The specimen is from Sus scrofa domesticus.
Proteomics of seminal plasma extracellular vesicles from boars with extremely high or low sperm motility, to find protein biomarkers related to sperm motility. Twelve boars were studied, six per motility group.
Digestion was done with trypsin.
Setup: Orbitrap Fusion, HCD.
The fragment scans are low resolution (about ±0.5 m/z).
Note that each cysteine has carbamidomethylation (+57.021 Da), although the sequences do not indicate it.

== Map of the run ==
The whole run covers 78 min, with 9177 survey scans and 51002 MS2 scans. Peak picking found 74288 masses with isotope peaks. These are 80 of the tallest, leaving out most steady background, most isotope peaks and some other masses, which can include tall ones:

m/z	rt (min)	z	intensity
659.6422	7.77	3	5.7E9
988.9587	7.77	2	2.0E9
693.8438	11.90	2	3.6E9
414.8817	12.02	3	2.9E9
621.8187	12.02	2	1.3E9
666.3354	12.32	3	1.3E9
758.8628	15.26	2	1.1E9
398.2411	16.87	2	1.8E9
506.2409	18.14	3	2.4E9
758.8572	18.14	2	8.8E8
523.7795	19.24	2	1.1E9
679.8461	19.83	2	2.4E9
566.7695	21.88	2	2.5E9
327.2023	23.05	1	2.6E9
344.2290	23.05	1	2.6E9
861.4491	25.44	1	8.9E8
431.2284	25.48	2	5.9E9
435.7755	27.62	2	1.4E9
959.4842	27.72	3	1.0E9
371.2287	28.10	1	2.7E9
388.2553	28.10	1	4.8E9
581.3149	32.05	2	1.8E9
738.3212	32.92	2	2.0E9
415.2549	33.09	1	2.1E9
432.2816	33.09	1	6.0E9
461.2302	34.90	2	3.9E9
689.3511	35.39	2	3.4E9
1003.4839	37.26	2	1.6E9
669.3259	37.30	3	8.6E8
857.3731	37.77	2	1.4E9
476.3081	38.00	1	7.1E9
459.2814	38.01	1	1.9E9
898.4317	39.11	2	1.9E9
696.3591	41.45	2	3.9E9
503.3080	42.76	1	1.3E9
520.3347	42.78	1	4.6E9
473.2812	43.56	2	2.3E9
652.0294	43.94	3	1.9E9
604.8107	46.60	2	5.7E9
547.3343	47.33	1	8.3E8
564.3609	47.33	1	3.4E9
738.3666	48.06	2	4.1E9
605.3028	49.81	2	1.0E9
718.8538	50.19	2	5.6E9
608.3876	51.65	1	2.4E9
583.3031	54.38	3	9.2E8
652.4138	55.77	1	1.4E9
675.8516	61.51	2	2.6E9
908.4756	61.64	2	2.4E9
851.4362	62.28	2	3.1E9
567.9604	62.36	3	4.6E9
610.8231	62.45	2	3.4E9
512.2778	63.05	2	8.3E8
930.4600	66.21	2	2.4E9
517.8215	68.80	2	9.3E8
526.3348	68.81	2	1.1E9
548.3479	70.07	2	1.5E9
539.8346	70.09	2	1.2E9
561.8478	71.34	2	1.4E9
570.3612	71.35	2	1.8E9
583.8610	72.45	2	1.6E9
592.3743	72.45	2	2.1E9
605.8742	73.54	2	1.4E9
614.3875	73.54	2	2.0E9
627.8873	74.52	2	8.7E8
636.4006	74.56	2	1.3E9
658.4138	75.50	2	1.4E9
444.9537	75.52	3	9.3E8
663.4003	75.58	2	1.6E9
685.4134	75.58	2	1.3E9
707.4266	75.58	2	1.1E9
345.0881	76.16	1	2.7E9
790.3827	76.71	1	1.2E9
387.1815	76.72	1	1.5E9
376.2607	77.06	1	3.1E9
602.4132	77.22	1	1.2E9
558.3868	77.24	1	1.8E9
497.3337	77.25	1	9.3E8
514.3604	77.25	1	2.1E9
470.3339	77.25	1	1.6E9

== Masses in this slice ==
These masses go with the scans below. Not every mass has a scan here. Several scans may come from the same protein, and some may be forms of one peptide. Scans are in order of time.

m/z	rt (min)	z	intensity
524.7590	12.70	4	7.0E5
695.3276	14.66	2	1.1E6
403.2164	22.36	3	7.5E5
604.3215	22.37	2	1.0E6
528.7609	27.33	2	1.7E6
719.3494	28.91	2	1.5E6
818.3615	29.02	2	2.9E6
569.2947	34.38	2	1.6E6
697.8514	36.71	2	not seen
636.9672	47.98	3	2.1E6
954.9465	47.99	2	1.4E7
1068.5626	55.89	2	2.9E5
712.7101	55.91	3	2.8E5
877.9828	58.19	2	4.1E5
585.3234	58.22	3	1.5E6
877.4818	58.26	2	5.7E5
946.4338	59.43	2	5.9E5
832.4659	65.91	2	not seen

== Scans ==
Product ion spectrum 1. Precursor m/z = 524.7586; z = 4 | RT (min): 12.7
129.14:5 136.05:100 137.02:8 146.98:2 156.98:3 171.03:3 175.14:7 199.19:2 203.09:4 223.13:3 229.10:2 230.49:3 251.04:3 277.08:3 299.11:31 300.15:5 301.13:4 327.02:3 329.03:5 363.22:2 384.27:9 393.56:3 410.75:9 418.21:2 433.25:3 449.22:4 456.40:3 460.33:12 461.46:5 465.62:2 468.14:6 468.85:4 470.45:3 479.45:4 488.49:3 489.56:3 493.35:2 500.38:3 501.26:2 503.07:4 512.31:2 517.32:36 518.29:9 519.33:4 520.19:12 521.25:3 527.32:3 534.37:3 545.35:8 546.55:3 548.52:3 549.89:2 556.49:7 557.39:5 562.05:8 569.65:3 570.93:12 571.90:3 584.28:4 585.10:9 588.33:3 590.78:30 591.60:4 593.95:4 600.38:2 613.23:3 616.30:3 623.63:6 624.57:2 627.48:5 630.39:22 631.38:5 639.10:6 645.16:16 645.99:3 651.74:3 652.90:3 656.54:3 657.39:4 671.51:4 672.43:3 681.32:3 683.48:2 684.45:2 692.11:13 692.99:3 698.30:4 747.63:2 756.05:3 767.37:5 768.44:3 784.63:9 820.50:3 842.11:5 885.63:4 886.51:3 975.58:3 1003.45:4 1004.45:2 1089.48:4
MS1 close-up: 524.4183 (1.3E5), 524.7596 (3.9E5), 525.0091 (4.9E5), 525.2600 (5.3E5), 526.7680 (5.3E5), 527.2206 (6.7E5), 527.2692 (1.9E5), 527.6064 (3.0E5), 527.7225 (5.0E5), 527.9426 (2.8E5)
Rank 1: YYSDGQHRPGPAHLGPTSR
Assignment confidence: 99%
Matched peaks: 136.05: Imm-Y; 175.14: y1; 299.11: a2; 363.22: y3; 384.27: y7++; 460.33: y4; 517.32: y5; 518.29: y5 isotope; 520.19: precursor-H2O++++; 545.35: y11++; 562.05: y16+++; 590.78: y17+++; 630.39: y6; 631.38: y6 isotope; 645.16: y18+++; 692.11: y13++; 767.37: y7; 768.44: y7 isotope; 784.63: y15++

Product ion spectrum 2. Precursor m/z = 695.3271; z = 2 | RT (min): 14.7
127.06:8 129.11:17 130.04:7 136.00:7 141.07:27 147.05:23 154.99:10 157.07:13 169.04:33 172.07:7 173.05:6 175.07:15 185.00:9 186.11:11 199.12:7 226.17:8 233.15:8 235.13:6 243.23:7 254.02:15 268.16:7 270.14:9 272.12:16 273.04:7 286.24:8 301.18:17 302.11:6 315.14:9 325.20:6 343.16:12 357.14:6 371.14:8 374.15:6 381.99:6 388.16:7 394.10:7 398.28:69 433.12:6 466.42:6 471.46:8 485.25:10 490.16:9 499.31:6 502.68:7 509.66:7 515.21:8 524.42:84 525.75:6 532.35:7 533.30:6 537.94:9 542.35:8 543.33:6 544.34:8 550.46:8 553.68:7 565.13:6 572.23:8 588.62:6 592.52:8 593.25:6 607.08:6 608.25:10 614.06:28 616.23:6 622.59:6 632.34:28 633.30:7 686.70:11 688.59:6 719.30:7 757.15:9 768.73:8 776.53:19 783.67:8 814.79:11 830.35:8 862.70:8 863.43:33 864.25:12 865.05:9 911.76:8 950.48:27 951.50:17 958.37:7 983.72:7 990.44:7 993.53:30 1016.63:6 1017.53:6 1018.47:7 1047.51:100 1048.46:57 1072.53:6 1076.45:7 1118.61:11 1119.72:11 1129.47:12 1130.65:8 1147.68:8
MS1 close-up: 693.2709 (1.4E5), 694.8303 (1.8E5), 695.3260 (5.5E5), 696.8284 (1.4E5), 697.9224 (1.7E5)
Rank 1: SSPAPSSGSPCLSR
Assignment confidence: 99%
Matched peaks: 147.05: a2; 157.07: b2-H2O or y1-H2O; 175.07: b2 or y1; 272.12: b3; 315.14: a4; 325.20: b4-H2O; 343.16: b4; 357.14: y3-H2O; 499.31: a6; 524.42: y10++; 632.34: y5; 633.30: y5 isotope; 719.30: y6; 776.53: y7; 863.43: y8; 864.25: y8 isotope; 950.48: y9; 951.50: y9 isotope; 1047.51: y10; 1048.46: y10 isotope; 1118.61: y11

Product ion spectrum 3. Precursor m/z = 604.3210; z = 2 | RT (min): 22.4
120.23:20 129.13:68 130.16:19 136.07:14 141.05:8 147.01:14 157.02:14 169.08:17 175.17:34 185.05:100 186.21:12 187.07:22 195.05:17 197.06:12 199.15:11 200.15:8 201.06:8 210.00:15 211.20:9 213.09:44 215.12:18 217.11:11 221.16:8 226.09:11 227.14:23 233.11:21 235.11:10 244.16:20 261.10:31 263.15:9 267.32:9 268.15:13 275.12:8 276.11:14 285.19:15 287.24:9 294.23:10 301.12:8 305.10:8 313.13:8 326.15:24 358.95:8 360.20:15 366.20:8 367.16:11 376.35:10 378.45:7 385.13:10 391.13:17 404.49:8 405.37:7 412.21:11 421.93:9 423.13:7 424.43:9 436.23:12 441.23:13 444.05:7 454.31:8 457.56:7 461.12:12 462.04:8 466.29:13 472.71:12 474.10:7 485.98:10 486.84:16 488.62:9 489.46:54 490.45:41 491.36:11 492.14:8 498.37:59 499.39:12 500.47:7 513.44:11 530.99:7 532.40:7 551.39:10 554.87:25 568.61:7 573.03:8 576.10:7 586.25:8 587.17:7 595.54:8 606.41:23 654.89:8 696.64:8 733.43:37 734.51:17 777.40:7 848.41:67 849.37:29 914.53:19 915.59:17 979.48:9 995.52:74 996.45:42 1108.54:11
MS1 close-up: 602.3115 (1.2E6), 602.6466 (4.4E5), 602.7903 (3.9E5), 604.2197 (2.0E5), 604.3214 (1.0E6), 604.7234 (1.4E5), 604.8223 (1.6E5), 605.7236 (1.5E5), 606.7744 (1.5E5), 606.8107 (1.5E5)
Rank 1: VLFDKDVSER
Assignment confidence: 99%
Matched peaks: 120.23: Imm-F; 175.17: y1; 213.09: b2; 360.20: b3; 391.13: y3; 489.46: y8-H2O++; 498.37: y8++; 554.87: y9++; 595.54: precursor-H2O++; 733.43: y6; 734.51: y6 isotope; 848.41: y7; 849.37: y7 isotope; 995.52: y8; 996.45: y8 isotope; 1108.54: y9

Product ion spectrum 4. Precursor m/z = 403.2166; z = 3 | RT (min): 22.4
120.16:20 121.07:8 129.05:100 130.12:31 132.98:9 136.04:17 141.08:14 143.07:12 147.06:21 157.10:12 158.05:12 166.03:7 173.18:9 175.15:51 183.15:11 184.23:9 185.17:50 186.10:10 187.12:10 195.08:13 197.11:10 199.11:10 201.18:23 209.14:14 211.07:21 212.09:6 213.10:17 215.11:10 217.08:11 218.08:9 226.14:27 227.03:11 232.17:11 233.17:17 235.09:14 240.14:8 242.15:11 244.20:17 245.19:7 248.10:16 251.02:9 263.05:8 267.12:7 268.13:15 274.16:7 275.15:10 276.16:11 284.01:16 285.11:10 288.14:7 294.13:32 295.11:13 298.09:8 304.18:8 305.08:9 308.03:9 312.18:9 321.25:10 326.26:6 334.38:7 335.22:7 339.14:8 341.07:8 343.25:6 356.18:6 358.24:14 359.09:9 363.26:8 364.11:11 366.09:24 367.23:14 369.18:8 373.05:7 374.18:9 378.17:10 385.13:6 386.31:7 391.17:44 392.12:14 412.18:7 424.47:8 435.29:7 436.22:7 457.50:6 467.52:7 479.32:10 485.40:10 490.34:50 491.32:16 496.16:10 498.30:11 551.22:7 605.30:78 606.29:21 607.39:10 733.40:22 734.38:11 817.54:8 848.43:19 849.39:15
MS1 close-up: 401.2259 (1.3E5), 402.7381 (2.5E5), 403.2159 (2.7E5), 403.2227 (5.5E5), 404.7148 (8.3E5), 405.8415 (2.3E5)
Same neutral mass as scan 3, in a different charge state and at about the same time. Shared peaks include scan 3's b2, y1, y3, y6, y7 and y8++.
Rank 1: VLFDKDVSER
Assignment confidence: 99%
Matched peaks: 120.16: Imm-F; 157.10: y1-H2O; 175.15: y1; 185.17: a2; 213.10: b2; 294.13: y5-H2O++ or b5-NH3++; 304.18: y2; 374.18: y3-NH3; 391.17: y3; 392.12: y3 isotope; 490.34: y4; 491.32: y4 isotope; 498.30: y8++; 605.30: y5; 606.29: y5 isotope; 733.40: y6; 734.38: y6 isotope; 817.54: b7; 848.43: y7

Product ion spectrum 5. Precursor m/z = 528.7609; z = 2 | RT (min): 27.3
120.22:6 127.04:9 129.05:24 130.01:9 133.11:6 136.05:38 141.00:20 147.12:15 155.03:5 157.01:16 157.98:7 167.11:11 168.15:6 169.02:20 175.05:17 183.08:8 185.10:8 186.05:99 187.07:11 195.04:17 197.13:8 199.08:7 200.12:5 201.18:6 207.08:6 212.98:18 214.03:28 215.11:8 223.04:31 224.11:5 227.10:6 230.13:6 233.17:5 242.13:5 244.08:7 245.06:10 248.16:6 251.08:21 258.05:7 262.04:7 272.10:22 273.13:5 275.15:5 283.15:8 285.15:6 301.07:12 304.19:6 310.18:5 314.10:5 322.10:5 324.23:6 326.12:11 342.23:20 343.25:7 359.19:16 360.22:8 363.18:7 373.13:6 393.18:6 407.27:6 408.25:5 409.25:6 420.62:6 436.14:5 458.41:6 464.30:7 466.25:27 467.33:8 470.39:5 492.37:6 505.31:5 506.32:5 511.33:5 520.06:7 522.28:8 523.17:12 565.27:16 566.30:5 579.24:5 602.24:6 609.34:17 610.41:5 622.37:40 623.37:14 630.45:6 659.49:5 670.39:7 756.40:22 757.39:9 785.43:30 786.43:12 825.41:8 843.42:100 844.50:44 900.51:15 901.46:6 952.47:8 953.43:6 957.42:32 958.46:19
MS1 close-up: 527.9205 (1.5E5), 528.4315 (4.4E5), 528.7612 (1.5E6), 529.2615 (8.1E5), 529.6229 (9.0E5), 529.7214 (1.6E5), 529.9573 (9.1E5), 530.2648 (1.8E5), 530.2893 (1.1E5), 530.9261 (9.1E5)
Rank 1: VGDYGVGFSR
Assignment confidence: 99%
Matched peaks: 129.05: a2; 136.05: Imm-Y; 157.01: b2; 175.05: y1; 245.06: y2-NH3; 262.04: y2; 272.10: b3; 283.15: y5++; 407.27: a4; 409.25: y3; 466.25: y4; 467.33: y4 isotope; 565.27: y5; 566.30: y5 isotope; 622.37: y6; 623.37: y6 isotope; 785.43: y7; 786.43: y7 isotope; 900.51: y8; 901.46: y8 isotope; 957.42: y9; 958.46: y9 isotope

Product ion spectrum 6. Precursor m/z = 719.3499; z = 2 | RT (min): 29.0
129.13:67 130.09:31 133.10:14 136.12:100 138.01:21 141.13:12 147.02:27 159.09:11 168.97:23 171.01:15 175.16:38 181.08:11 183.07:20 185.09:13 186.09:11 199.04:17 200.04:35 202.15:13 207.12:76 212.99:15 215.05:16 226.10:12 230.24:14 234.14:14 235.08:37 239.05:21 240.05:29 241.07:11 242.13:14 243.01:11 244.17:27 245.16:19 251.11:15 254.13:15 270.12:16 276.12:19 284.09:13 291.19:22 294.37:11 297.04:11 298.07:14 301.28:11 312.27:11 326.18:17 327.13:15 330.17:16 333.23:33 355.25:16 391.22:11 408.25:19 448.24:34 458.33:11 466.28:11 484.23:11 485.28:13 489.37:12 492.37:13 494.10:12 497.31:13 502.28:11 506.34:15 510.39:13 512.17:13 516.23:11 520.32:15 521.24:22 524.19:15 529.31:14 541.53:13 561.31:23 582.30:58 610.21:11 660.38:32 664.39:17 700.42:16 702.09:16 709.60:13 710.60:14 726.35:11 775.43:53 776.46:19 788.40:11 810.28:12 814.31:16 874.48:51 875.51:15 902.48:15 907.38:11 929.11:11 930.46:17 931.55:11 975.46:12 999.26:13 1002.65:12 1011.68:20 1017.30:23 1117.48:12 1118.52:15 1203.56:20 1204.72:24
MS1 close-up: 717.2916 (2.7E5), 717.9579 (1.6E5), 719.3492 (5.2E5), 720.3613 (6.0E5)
Rank 1: AYSNQVDVLDGEK
Assignment confidence: 99%
Matched peaks: 129.13: y1-H2O; 136.12: Imm-Y; 147.02: y1; 207.12: a2; 235.08: b2; 276.12: y2; 333.23: y3; 408.25: a4; 448.24: y4; 561.31: y5; 660.38: y6; 710.60: precursor-H2O++; 775.43: y7; 776.46: y7 isotope; 874.48: y8; 875.51: y8 isotope; 1002.65: y9; 1203.56: y11

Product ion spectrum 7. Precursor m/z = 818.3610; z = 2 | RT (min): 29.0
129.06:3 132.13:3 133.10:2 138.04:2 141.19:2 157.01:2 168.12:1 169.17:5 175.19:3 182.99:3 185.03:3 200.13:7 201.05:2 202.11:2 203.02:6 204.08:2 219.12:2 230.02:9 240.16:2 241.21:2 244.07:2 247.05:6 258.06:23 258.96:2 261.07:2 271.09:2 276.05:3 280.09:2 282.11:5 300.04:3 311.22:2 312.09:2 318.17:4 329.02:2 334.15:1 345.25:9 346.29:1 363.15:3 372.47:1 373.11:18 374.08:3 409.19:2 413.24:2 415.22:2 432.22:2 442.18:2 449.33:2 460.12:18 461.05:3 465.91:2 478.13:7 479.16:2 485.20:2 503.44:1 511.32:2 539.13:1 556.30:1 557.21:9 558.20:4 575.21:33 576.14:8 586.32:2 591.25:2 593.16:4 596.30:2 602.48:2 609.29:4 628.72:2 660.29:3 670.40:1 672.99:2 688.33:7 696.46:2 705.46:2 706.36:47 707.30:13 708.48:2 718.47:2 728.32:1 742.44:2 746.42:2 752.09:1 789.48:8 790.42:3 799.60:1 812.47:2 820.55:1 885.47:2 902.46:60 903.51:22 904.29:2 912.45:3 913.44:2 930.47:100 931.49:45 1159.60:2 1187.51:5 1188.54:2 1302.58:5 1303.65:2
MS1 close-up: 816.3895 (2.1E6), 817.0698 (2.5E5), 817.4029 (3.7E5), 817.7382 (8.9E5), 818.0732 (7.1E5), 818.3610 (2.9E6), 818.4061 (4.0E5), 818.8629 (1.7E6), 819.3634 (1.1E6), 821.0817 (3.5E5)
Rank 1: STRPCGSALPCDSDL
Assignment confidence: 99%
Matched peaks: 132.13: y1; 247.05: y2; 345.25: b3; 442.18: b4; 609.29: y5; 688.33: y6-H2O; 706.36: y6; 707.30: y6 isotope; 789.48: a8; 902.46: a9; 912.45: b9-H2O; 930.47: b9; 931.49: b9 isotope; 1187.51: b11; 1188.54: b11 isotope; 1302.58: b12; 1303.65: b12 isotope

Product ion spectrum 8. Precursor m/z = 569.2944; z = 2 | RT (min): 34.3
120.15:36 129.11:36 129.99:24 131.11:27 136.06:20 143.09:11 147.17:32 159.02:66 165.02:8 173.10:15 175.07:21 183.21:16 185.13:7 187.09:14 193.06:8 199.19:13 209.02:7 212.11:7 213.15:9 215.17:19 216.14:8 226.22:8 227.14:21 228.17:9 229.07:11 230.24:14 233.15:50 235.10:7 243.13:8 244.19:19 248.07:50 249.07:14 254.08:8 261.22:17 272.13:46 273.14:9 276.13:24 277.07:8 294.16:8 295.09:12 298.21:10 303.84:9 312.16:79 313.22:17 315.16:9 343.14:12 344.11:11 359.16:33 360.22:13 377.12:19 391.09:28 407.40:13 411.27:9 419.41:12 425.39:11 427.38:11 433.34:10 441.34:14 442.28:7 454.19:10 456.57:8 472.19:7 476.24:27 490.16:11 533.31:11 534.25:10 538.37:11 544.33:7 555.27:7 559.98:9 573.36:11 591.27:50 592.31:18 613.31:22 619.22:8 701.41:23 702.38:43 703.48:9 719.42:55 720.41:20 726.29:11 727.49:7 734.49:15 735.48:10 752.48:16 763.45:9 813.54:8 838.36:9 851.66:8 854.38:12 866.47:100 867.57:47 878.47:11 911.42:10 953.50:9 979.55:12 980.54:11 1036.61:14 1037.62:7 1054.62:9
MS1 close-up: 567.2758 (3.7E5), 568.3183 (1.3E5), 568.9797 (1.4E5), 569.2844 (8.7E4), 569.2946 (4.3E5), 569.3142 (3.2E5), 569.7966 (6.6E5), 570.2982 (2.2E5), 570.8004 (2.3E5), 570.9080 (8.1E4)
Rank 1: TGLFQDVETK
Assignment confidence: 99%
Matched peaks: 120.15: Imm-F; 129.11: y1-H2O; 131.11: a2; 147.17: y1; 159.02: b2; 244.19: a3; 248.07: y2; 254.08: b3-H2O; 272.13: b3; 359.16: y3-H2O; 377.12: y3; 476.24: y4; 591.27: y5; 592.31: y5 isotope; 719.42: y6; 720.41: y6 isotope; 866.47: y7; 867.57: y7 isotope; 979.55: y8; 1036.61: y9; 1037.62: y9 isotope

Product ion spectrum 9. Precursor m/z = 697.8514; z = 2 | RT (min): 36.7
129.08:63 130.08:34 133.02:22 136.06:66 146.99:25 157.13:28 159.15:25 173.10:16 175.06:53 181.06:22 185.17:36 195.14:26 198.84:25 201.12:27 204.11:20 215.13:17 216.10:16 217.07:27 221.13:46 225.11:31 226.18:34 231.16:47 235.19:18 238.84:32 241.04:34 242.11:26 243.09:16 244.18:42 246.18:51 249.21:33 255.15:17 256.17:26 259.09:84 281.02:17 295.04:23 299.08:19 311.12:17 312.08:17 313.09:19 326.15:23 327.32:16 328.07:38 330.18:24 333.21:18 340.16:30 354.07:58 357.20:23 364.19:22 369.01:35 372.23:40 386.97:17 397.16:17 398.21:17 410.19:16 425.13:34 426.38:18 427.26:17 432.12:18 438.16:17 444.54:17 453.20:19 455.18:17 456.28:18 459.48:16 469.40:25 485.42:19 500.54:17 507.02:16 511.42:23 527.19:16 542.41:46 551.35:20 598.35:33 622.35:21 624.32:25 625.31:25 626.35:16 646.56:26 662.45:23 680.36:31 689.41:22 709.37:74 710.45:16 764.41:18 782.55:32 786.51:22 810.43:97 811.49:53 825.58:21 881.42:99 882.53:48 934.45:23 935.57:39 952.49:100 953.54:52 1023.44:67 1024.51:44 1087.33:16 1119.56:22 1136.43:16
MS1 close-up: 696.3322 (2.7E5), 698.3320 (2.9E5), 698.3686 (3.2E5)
Rank 1: EELAAATSAAFSAR
Assignment confidence: 99%
Matched peaks: 157.13: y1-H2O; 175.06: y1; 231.16: a2; 241.04: b2-H2O; 246.18: y2; 259.09: b2; 333.21: y3; 372.23: b3; 425.13: b4-H2O; 551.35: y5; 622.35: y6; 709.37: y7; 710.45: y7 isotope; 810.43: y8; 811.49: y8 isotope; 881.42: y9; 882.53: y9 isotope; 934.45: y10-H2O; 952.49: y10; 953.54: y10 isotope; 1023.44: y11; 1024.51: y11 isotope; 1119.56: y12-NH3

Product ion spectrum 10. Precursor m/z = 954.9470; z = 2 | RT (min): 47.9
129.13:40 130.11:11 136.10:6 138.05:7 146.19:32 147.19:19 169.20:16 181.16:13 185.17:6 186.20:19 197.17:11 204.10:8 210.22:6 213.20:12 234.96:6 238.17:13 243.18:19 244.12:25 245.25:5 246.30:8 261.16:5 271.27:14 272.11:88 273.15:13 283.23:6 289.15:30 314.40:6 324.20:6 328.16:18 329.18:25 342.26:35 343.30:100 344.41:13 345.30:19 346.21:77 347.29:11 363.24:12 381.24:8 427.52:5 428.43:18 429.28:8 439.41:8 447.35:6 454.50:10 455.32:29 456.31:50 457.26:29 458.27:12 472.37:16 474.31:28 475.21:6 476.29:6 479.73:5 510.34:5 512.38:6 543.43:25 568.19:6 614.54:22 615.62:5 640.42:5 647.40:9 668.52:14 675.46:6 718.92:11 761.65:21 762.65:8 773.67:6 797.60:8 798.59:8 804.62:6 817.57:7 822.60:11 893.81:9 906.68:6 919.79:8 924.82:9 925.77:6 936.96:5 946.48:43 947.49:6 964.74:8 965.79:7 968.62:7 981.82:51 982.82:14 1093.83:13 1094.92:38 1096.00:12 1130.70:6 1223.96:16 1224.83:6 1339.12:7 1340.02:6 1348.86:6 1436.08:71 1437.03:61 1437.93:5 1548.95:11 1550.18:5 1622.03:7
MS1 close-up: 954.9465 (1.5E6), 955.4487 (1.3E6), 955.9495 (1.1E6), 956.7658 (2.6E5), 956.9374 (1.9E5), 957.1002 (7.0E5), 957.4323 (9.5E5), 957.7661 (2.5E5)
Rank 1: QCGQPDELGYFAAEPVK
Assignment confidence: 99%
Matched peaks: 129.13: y1-H2O; 136.10: Imm-Y; 246.30: y2; 261.16: a2; 271.27: b2-H2O; 272.11: b2-NH3; 289.15: b2; 328.16: b3-H2O; 329.18: b3-NH3; 343.30: y3; 346.21: b3; 455.32: y4-NH3; 456.31: b4-H2O; 472.37: y4; 474.31: b4; 475.21: b4 isotope; 543.43: y5; 614.54: y6; 615.62: y6 isotope; 668.52: b6-H2O; 761.65: y7; 762.65: y7 isotope; 797.60: b7-H2O; 906.68: y8-H2O; 924.82: y8; 925.77: y8 isotope; 964.74: y9-NH3; 968.62: b9-NH3; 981.82: y9; 982.82: y9 isotope; 1094.92: y10; 1096.00: y10 isotope; 1130.70: b10-H2O; 1223.96: y11; 1224.83: y11 isotope; 1348.86: b12-H2O; 1436.08: y13; 1437.03: y13 isotope

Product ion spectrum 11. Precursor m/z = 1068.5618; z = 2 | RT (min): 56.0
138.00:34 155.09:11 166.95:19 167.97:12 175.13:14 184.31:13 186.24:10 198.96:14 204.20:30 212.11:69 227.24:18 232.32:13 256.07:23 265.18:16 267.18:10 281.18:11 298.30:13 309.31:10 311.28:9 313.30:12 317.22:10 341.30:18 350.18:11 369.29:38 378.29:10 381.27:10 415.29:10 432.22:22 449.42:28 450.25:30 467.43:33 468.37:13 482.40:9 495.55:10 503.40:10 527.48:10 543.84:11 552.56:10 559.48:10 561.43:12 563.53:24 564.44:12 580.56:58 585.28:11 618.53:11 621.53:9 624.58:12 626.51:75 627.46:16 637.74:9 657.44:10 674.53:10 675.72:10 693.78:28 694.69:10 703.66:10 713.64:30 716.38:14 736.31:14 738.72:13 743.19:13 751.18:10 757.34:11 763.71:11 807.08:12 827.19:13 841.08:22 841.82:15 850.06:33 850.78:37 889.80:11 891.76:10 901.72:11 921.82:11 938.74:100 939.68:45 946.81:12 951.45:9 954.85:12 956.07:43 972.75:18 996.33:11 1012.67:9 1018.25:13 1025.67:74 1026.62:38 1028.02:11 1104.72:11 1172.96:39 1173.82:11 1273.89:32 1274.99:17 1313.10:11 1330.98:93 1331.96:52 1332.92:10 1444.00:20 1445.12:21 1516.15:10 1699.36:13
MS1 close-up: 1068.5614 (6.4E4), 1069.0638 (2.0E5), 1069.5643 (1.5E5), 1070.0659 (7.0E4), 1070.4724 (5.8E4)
Rank 1: LIPNPSAIGTFSPGASPGPEAR
Assignment confidence: 99%
Matched peaks: 175.13: y1; 227.24: b2; 626.51: y6; 627.46: y6 isotope; 637.74: y13++; 675.72: b7-H2O; 693.78: b7; 694.69: b7 isotope; 713.64: y7; 841.82: y9; 850.06: y18++; 938.74: y10; 939.68: y10 isotope; 946.81: b10-H2O; 1025.67: y11; 1026.62: y11 isotope; 1172.96: y12; 1173.82: y12 isotope; 1273.89: y13; 1274.99: y13 isotope; 1330.98: y14; 1331.96: y14 isotope; 1444.00: y15; 1445.12: y15 isotope

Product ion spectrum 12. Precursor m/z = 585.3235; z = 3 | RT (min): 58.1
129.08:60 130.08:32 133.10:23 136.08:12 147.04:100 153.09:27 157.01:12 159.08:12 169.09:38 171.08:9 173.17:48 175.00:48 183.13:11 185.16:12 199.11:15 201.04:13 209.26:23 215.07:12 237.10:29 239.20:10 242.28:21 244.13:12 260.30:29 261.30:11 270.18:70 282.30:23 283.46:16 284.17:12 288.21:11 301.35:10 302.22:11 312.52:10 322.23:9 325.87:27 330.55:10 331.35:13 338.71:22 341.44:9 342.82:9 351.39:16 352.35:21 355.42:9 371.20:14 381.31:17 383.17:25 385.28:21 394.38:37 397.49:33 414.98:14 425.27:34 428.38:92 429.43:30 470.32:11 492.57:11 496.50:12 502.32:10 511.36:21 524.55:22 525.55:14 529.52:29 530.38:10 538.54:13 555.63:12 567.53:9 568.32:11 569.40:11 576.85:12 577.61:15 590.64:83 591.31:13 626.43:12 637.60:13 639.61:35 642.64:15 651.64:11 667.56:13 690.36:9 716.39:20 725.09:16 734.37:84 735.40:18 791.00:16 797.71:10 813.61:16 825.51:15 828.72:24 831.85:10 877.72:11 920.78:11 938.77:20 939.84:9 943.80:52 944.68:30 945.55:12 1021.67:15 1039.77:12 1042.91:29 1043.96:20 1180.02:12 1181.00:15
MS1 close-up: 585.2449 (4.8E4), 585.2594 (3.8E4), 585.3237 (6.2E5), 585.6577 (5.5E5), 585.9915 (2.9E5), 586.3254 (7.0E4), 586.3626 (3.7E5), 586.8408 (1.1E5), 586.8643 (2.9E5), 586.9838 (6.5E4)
Rank 1: SSISTVHVDWLTPAIK
Assignment confidence: 99%
Matched peaks: 129.08: y1-H2O; 147.04: y1 or a2; 159.08: Imm-W; 175.00: b2; 242.28: y2-H2O; 260.30: y2 or a3; 270.18: b3-H2O; 288.21: b3; 331.35: y3; 394.38: y10+++; 397.49: b8-H2O++; 428.38: y4; 429.43: y4 isotope; 529.52: y5; 530.38: y5 isotope; 590.64: y10++; 642.64: y6; 734.37: y13++; 828.72: y7; 943.80: y8; 944.68: y8 isotope

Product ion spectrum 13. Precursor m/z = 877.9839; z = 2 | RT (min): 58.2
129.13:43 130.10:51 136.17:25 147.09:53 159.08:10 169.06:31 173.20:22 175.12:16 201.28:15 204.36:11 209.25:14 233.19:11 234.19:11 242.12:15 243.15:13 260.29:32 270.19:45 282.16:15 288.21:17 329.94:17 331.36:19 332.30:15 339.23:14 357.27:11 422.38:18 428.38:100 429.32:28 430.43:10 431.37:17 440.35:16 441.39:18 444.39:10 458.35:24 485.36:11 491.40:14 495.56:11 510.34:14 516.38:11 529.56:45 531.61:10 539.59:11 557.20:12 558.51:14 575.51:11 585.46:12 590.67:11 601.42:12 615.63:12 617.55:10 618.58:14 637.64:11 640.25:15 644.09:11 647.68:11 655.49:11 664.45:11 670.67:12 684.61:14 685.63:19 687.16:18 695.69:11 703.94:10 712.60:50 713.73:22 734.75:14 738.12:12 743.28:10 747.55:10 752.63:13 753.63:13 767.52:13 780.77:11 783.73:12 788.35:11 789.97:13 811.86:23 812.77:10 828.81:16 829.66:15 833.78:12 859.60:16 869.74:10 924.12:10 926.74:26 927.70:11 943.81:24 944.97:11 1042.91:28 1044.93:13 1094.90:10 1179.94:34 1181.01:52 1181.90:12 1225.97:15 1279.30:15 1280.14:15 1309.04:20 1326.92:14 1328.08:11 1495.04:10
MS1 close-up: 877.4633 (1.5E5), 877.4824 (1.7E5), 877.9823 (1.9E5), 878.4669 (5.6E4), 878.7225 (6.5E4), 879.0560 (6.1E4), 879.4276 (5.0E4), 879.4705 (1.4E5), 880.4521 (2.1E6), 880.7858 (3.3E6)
Rank 1: SSISTVHVDWLTPAIK at M+1
Assignment confidence: 99%
Matched peaks: 129.13: y1-H2O; 147.09: y1 or a2; 175.12: b2; 260.29: y2 or a3; 270.19: b3-H2O; 288.21: b3; 331.36: y3; 357.27: b4-H2O; 428.38: y4; 429.32: y4 isotope; 458.35: b5-H2O; 529.56: y5; 575.51: b6; 590.67: y10++; 640.25: y11++; 684.61: a7; 712.60: b7; 713.73: b7 isotope; 828.81: y7; 926.74: b9 or y8-NH3; 943.81: y8; 944.97: y8 isotope; 1042.91: y9; 1179.94: y10; 1225.97: b11; 1326.92: b12; 1328.08: b12 isotope; 1495.04: b14

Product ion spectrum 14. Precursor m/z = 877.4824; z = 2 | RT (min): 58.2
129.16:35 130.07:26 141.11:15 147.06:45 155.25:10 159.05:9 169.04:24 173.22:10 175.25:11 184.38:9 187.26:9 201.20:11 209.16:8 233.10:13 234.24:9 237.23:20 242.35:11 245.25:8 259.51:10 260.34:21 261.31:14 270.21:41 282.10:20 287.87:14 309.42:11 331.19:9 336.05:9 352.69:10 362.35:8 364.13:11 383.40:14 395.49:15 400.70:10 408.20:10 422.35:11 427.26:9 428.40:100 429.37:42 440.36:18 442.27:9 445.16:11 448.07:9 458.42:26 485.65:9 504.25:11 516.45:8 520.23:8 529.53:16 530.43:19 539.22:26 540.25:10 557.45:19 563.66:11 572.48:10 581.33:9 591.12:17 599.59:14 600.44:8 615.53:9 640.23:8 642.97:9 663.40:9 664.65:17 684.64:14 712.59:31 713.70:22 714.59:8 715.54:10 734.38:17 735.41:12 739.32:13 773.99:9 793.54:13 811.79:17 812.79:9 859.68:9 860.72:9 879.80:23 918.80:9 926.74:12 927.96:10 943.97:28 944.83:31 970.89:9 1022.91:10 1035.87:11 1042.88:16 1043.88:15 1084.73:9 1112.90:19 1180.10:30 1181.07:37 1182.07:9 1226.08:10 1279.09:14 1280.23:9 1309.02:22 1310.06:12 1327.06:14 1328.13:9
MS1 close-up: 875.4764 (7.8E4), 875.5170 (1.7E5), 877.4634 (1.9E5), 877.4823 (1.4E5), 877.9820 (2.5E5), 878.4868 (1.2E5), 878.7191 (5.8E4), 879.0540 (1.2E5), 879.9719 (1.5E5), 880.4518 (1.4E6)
Same neutral mass as scan 12, in a different charge state and at about the same time. Recurring here: that scan's b2, y4 and y5.
Rank 1: SSISTVHVDWLTPAIK
Assignment confidence: 99%
Matched peaks: 129.16: y1-H2O; 147.06: y1 or a2; 175.25: b2; 242.35: y2-H2O; 260.34: y2 or a3; 270.21: b3-H2O; 428.40: y4; 458.42: b5-H2O; 529.53: y5; 557.45: b6-H2O; 640.23: y11++; 684.64: a7; 712.59: b7; 793.54: b8-H2O; 811.79: b8 or y7-NH3; 926.74: b9 or y8-NH3; 1042.88: y9; 1112.90: b10; 1279.09: y11; 1280.23: y11 isotope; 1327.06: b12; 1328.13: b12 isotope

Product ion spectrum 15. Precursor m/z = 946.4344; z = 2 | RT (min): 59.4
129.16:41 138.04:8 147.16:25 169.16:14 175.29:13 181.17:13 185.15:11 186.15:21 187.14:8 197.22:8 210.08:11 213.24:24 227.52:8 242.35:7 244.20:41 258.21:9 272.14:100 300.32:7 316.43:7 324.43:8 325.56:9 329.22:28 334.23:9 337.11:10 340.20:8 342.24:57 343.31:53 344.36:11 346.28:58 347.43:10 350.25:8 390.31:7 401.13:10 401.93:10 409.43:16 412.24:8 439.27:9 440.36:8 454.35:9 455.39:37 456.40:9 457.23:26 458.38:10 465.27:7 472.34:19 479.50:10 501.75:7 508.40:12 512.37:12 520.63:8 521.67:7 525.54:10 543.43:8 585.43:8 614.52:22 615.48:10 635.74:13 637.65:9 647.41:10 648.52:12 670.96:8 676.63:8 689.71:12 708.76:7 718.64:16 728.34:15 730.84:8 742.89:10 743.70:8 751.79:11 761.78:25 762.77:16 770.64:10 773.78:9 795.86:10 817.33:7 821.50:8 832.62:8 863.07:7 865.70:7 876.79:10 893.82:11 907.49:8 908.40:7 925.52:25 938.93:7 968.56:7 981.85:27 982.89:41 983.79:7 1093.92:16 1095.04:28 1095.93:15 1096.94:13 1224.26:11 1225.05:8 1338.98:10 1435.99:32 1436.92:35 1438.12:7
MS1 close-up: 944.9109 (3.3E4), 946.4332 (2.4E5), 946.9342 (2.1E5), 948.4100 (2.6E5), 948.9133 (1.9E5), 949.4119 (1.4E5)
Relative to scan 10, this peptide measures about 17.03 Da lighter. Recurring here: scan 10's y4, y5, y6, y7, y9 and y13. Shifted by that mass: that scan's b2 to 272.14, b3 to 329.22, b4 to 457.23.
Rank 1: (pyro)-QCGQPDELGYFAAEPVK
Assignment confidence: 99%
Matched peaks: 129.16: y1-H2O; 147.16: y1; 244.20: a2; 272.14: b2; 329.22: b3; 439.27: b4-H2O; 455.39: y4-NH3; 456.40: y4-NH3 isotope; 457.23: b4; 458.38: b4 isotope; 472.34: y4; 543.43: y5; 614.52: y6; 615.48: y6 isotope; 718.64: y13++; 761.78: y7; 907.49: y8-NH3; 968.56: b9; 981.85: y9; 1338.98: y12; 1435.99: y13; 1436.92: y13 isotope

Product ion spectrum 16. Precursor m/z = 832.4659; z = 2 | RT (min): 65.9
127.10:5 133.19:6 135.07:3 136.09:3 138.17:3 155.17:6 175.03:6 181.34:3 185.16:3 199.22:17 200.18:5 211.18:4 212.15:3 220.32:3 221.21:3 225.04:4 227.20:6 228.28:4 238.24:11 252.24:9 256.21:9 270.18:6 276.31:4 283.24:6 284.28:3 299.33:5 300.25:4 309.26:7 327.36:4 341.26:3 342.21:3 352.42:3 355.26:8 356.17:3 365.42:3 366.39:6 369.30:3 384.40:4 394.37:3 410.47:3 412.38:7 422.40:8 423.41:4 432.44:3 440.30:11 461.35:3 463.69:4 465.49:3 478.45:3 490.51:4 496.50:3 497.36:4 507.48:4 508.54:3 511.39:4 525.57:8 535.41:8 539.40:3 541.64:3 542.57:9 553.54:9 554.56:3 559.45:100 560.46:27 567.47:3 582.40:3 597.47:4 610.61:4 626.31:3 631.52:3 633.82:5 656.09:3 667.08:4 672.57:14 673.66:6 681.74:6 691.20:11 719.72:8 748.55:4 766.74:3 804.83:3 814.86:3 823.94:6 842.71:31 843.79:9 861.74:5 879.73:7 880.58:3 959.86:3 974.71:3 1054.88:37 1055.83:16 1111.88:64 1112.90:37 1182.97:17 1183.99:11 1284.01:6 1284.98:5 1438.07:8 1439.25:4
Rank 1: LLGPTAGPDGLIPWTR
Assignment confidence: 99%
Matched peaks: 199.22: a2; 256.21: a3; 276.31: y2; 525.57: a6; 535.41: b6-H2O; 542.57: y4-NH3; 553.54: b6; 554.56: b6 isotope; 559.45: y4; 560.46: y4 isotope; 610.61: b7; 672.57: y5; 673.66: y5 isotope; 691.20: y13++; 842.71: y7; 843.79: y7 isotope; 861.74: b10-H2O; 879.73: b10; 880.58: b10 isotope; 974.71: b11-H2O; 1054.88: y9; 1055.83: y9 isotope; 1111.88: y10; 1112.90: y10 isotope; 1182.97: y11; 1183.99: y11 isotope; 1284.01: y12; 1284.98: y12 isotope; 1438.07: y14; 1439.25: y14 isotope

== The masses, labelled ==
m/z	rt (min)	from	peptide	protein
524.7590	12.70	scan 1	YYSDGQHRPGPAHLGPTSR	a variant or close relative of CLDN23
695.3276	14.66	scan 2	SSPAPSSGSPCLSR	LMTK2
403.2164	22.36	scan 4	VLFDKDVSER	STAT1
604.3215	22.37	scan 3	VLFDKDVSER	STAT1
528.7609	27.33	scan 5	VGDYGVGFSR	LMTK2
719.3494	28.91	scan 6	AYSNQVDVLDGEK	CLDN23
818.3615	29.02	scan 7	STRPCGSALPCDSDL	CLDN23
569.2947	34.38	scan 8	TGLFQDVETK	GPR126
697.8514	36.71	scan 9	EELAAATSAAFSAR	PKN1
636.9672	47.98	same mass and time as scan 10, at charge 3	QCGQPDELGYFAAEPVK	CLDN23
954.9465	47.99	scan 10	QCGQPDELGYFAAEPVK	CLDN23
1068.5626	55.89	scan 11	LIPNPSAIGTFSPGASPGPEAR	PKN1
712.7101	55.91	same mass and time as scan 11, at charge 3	LIPNPSAIGTFSPGASPGPEAR	PKN1
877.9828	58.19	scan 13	SSISTVHVDWLTPAIK at M+1	CLDN23
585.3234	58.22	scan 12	SSISTVHVDWLTPAIK	CLDN23
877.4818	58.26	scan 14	SSISTVHVDWLTPAIK	CLDN23
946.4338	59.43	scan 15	(pyro)-QCGQPDELGYFAAEPVK	CLDN23
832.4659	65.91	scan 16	LLGPTAGPDGLIPWTR	STAT1

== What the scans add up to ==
- Scans 1, 6, 7, 10, 12, 13, 14 and 15: 5 peptides of Claudin 23 (CLDN23, A0A4X1TR86) or of its close relatives.
- Scans 2 and 5: 2 peptides of Serine/threonine-protein kinase LMTK2 (LMTK2, A0A8D1JAA8). These scans cover residues 276-285 and 1385-1398 of its 1498 residues.
- Scans 3, 4 and 16: 2 peptides of Signal transducer and activator of transcription 1 (STAT1, Q764M5). These scans cover residues 362-371 and 526-541 of its 753 residues.
- Scans 9 and 11: 2 peptides of Serine/threonine-protein kinase N1 (PKN1, A0A8D1XTE1). These scans cover residues 306-319 and 538-559 of its 959 residues.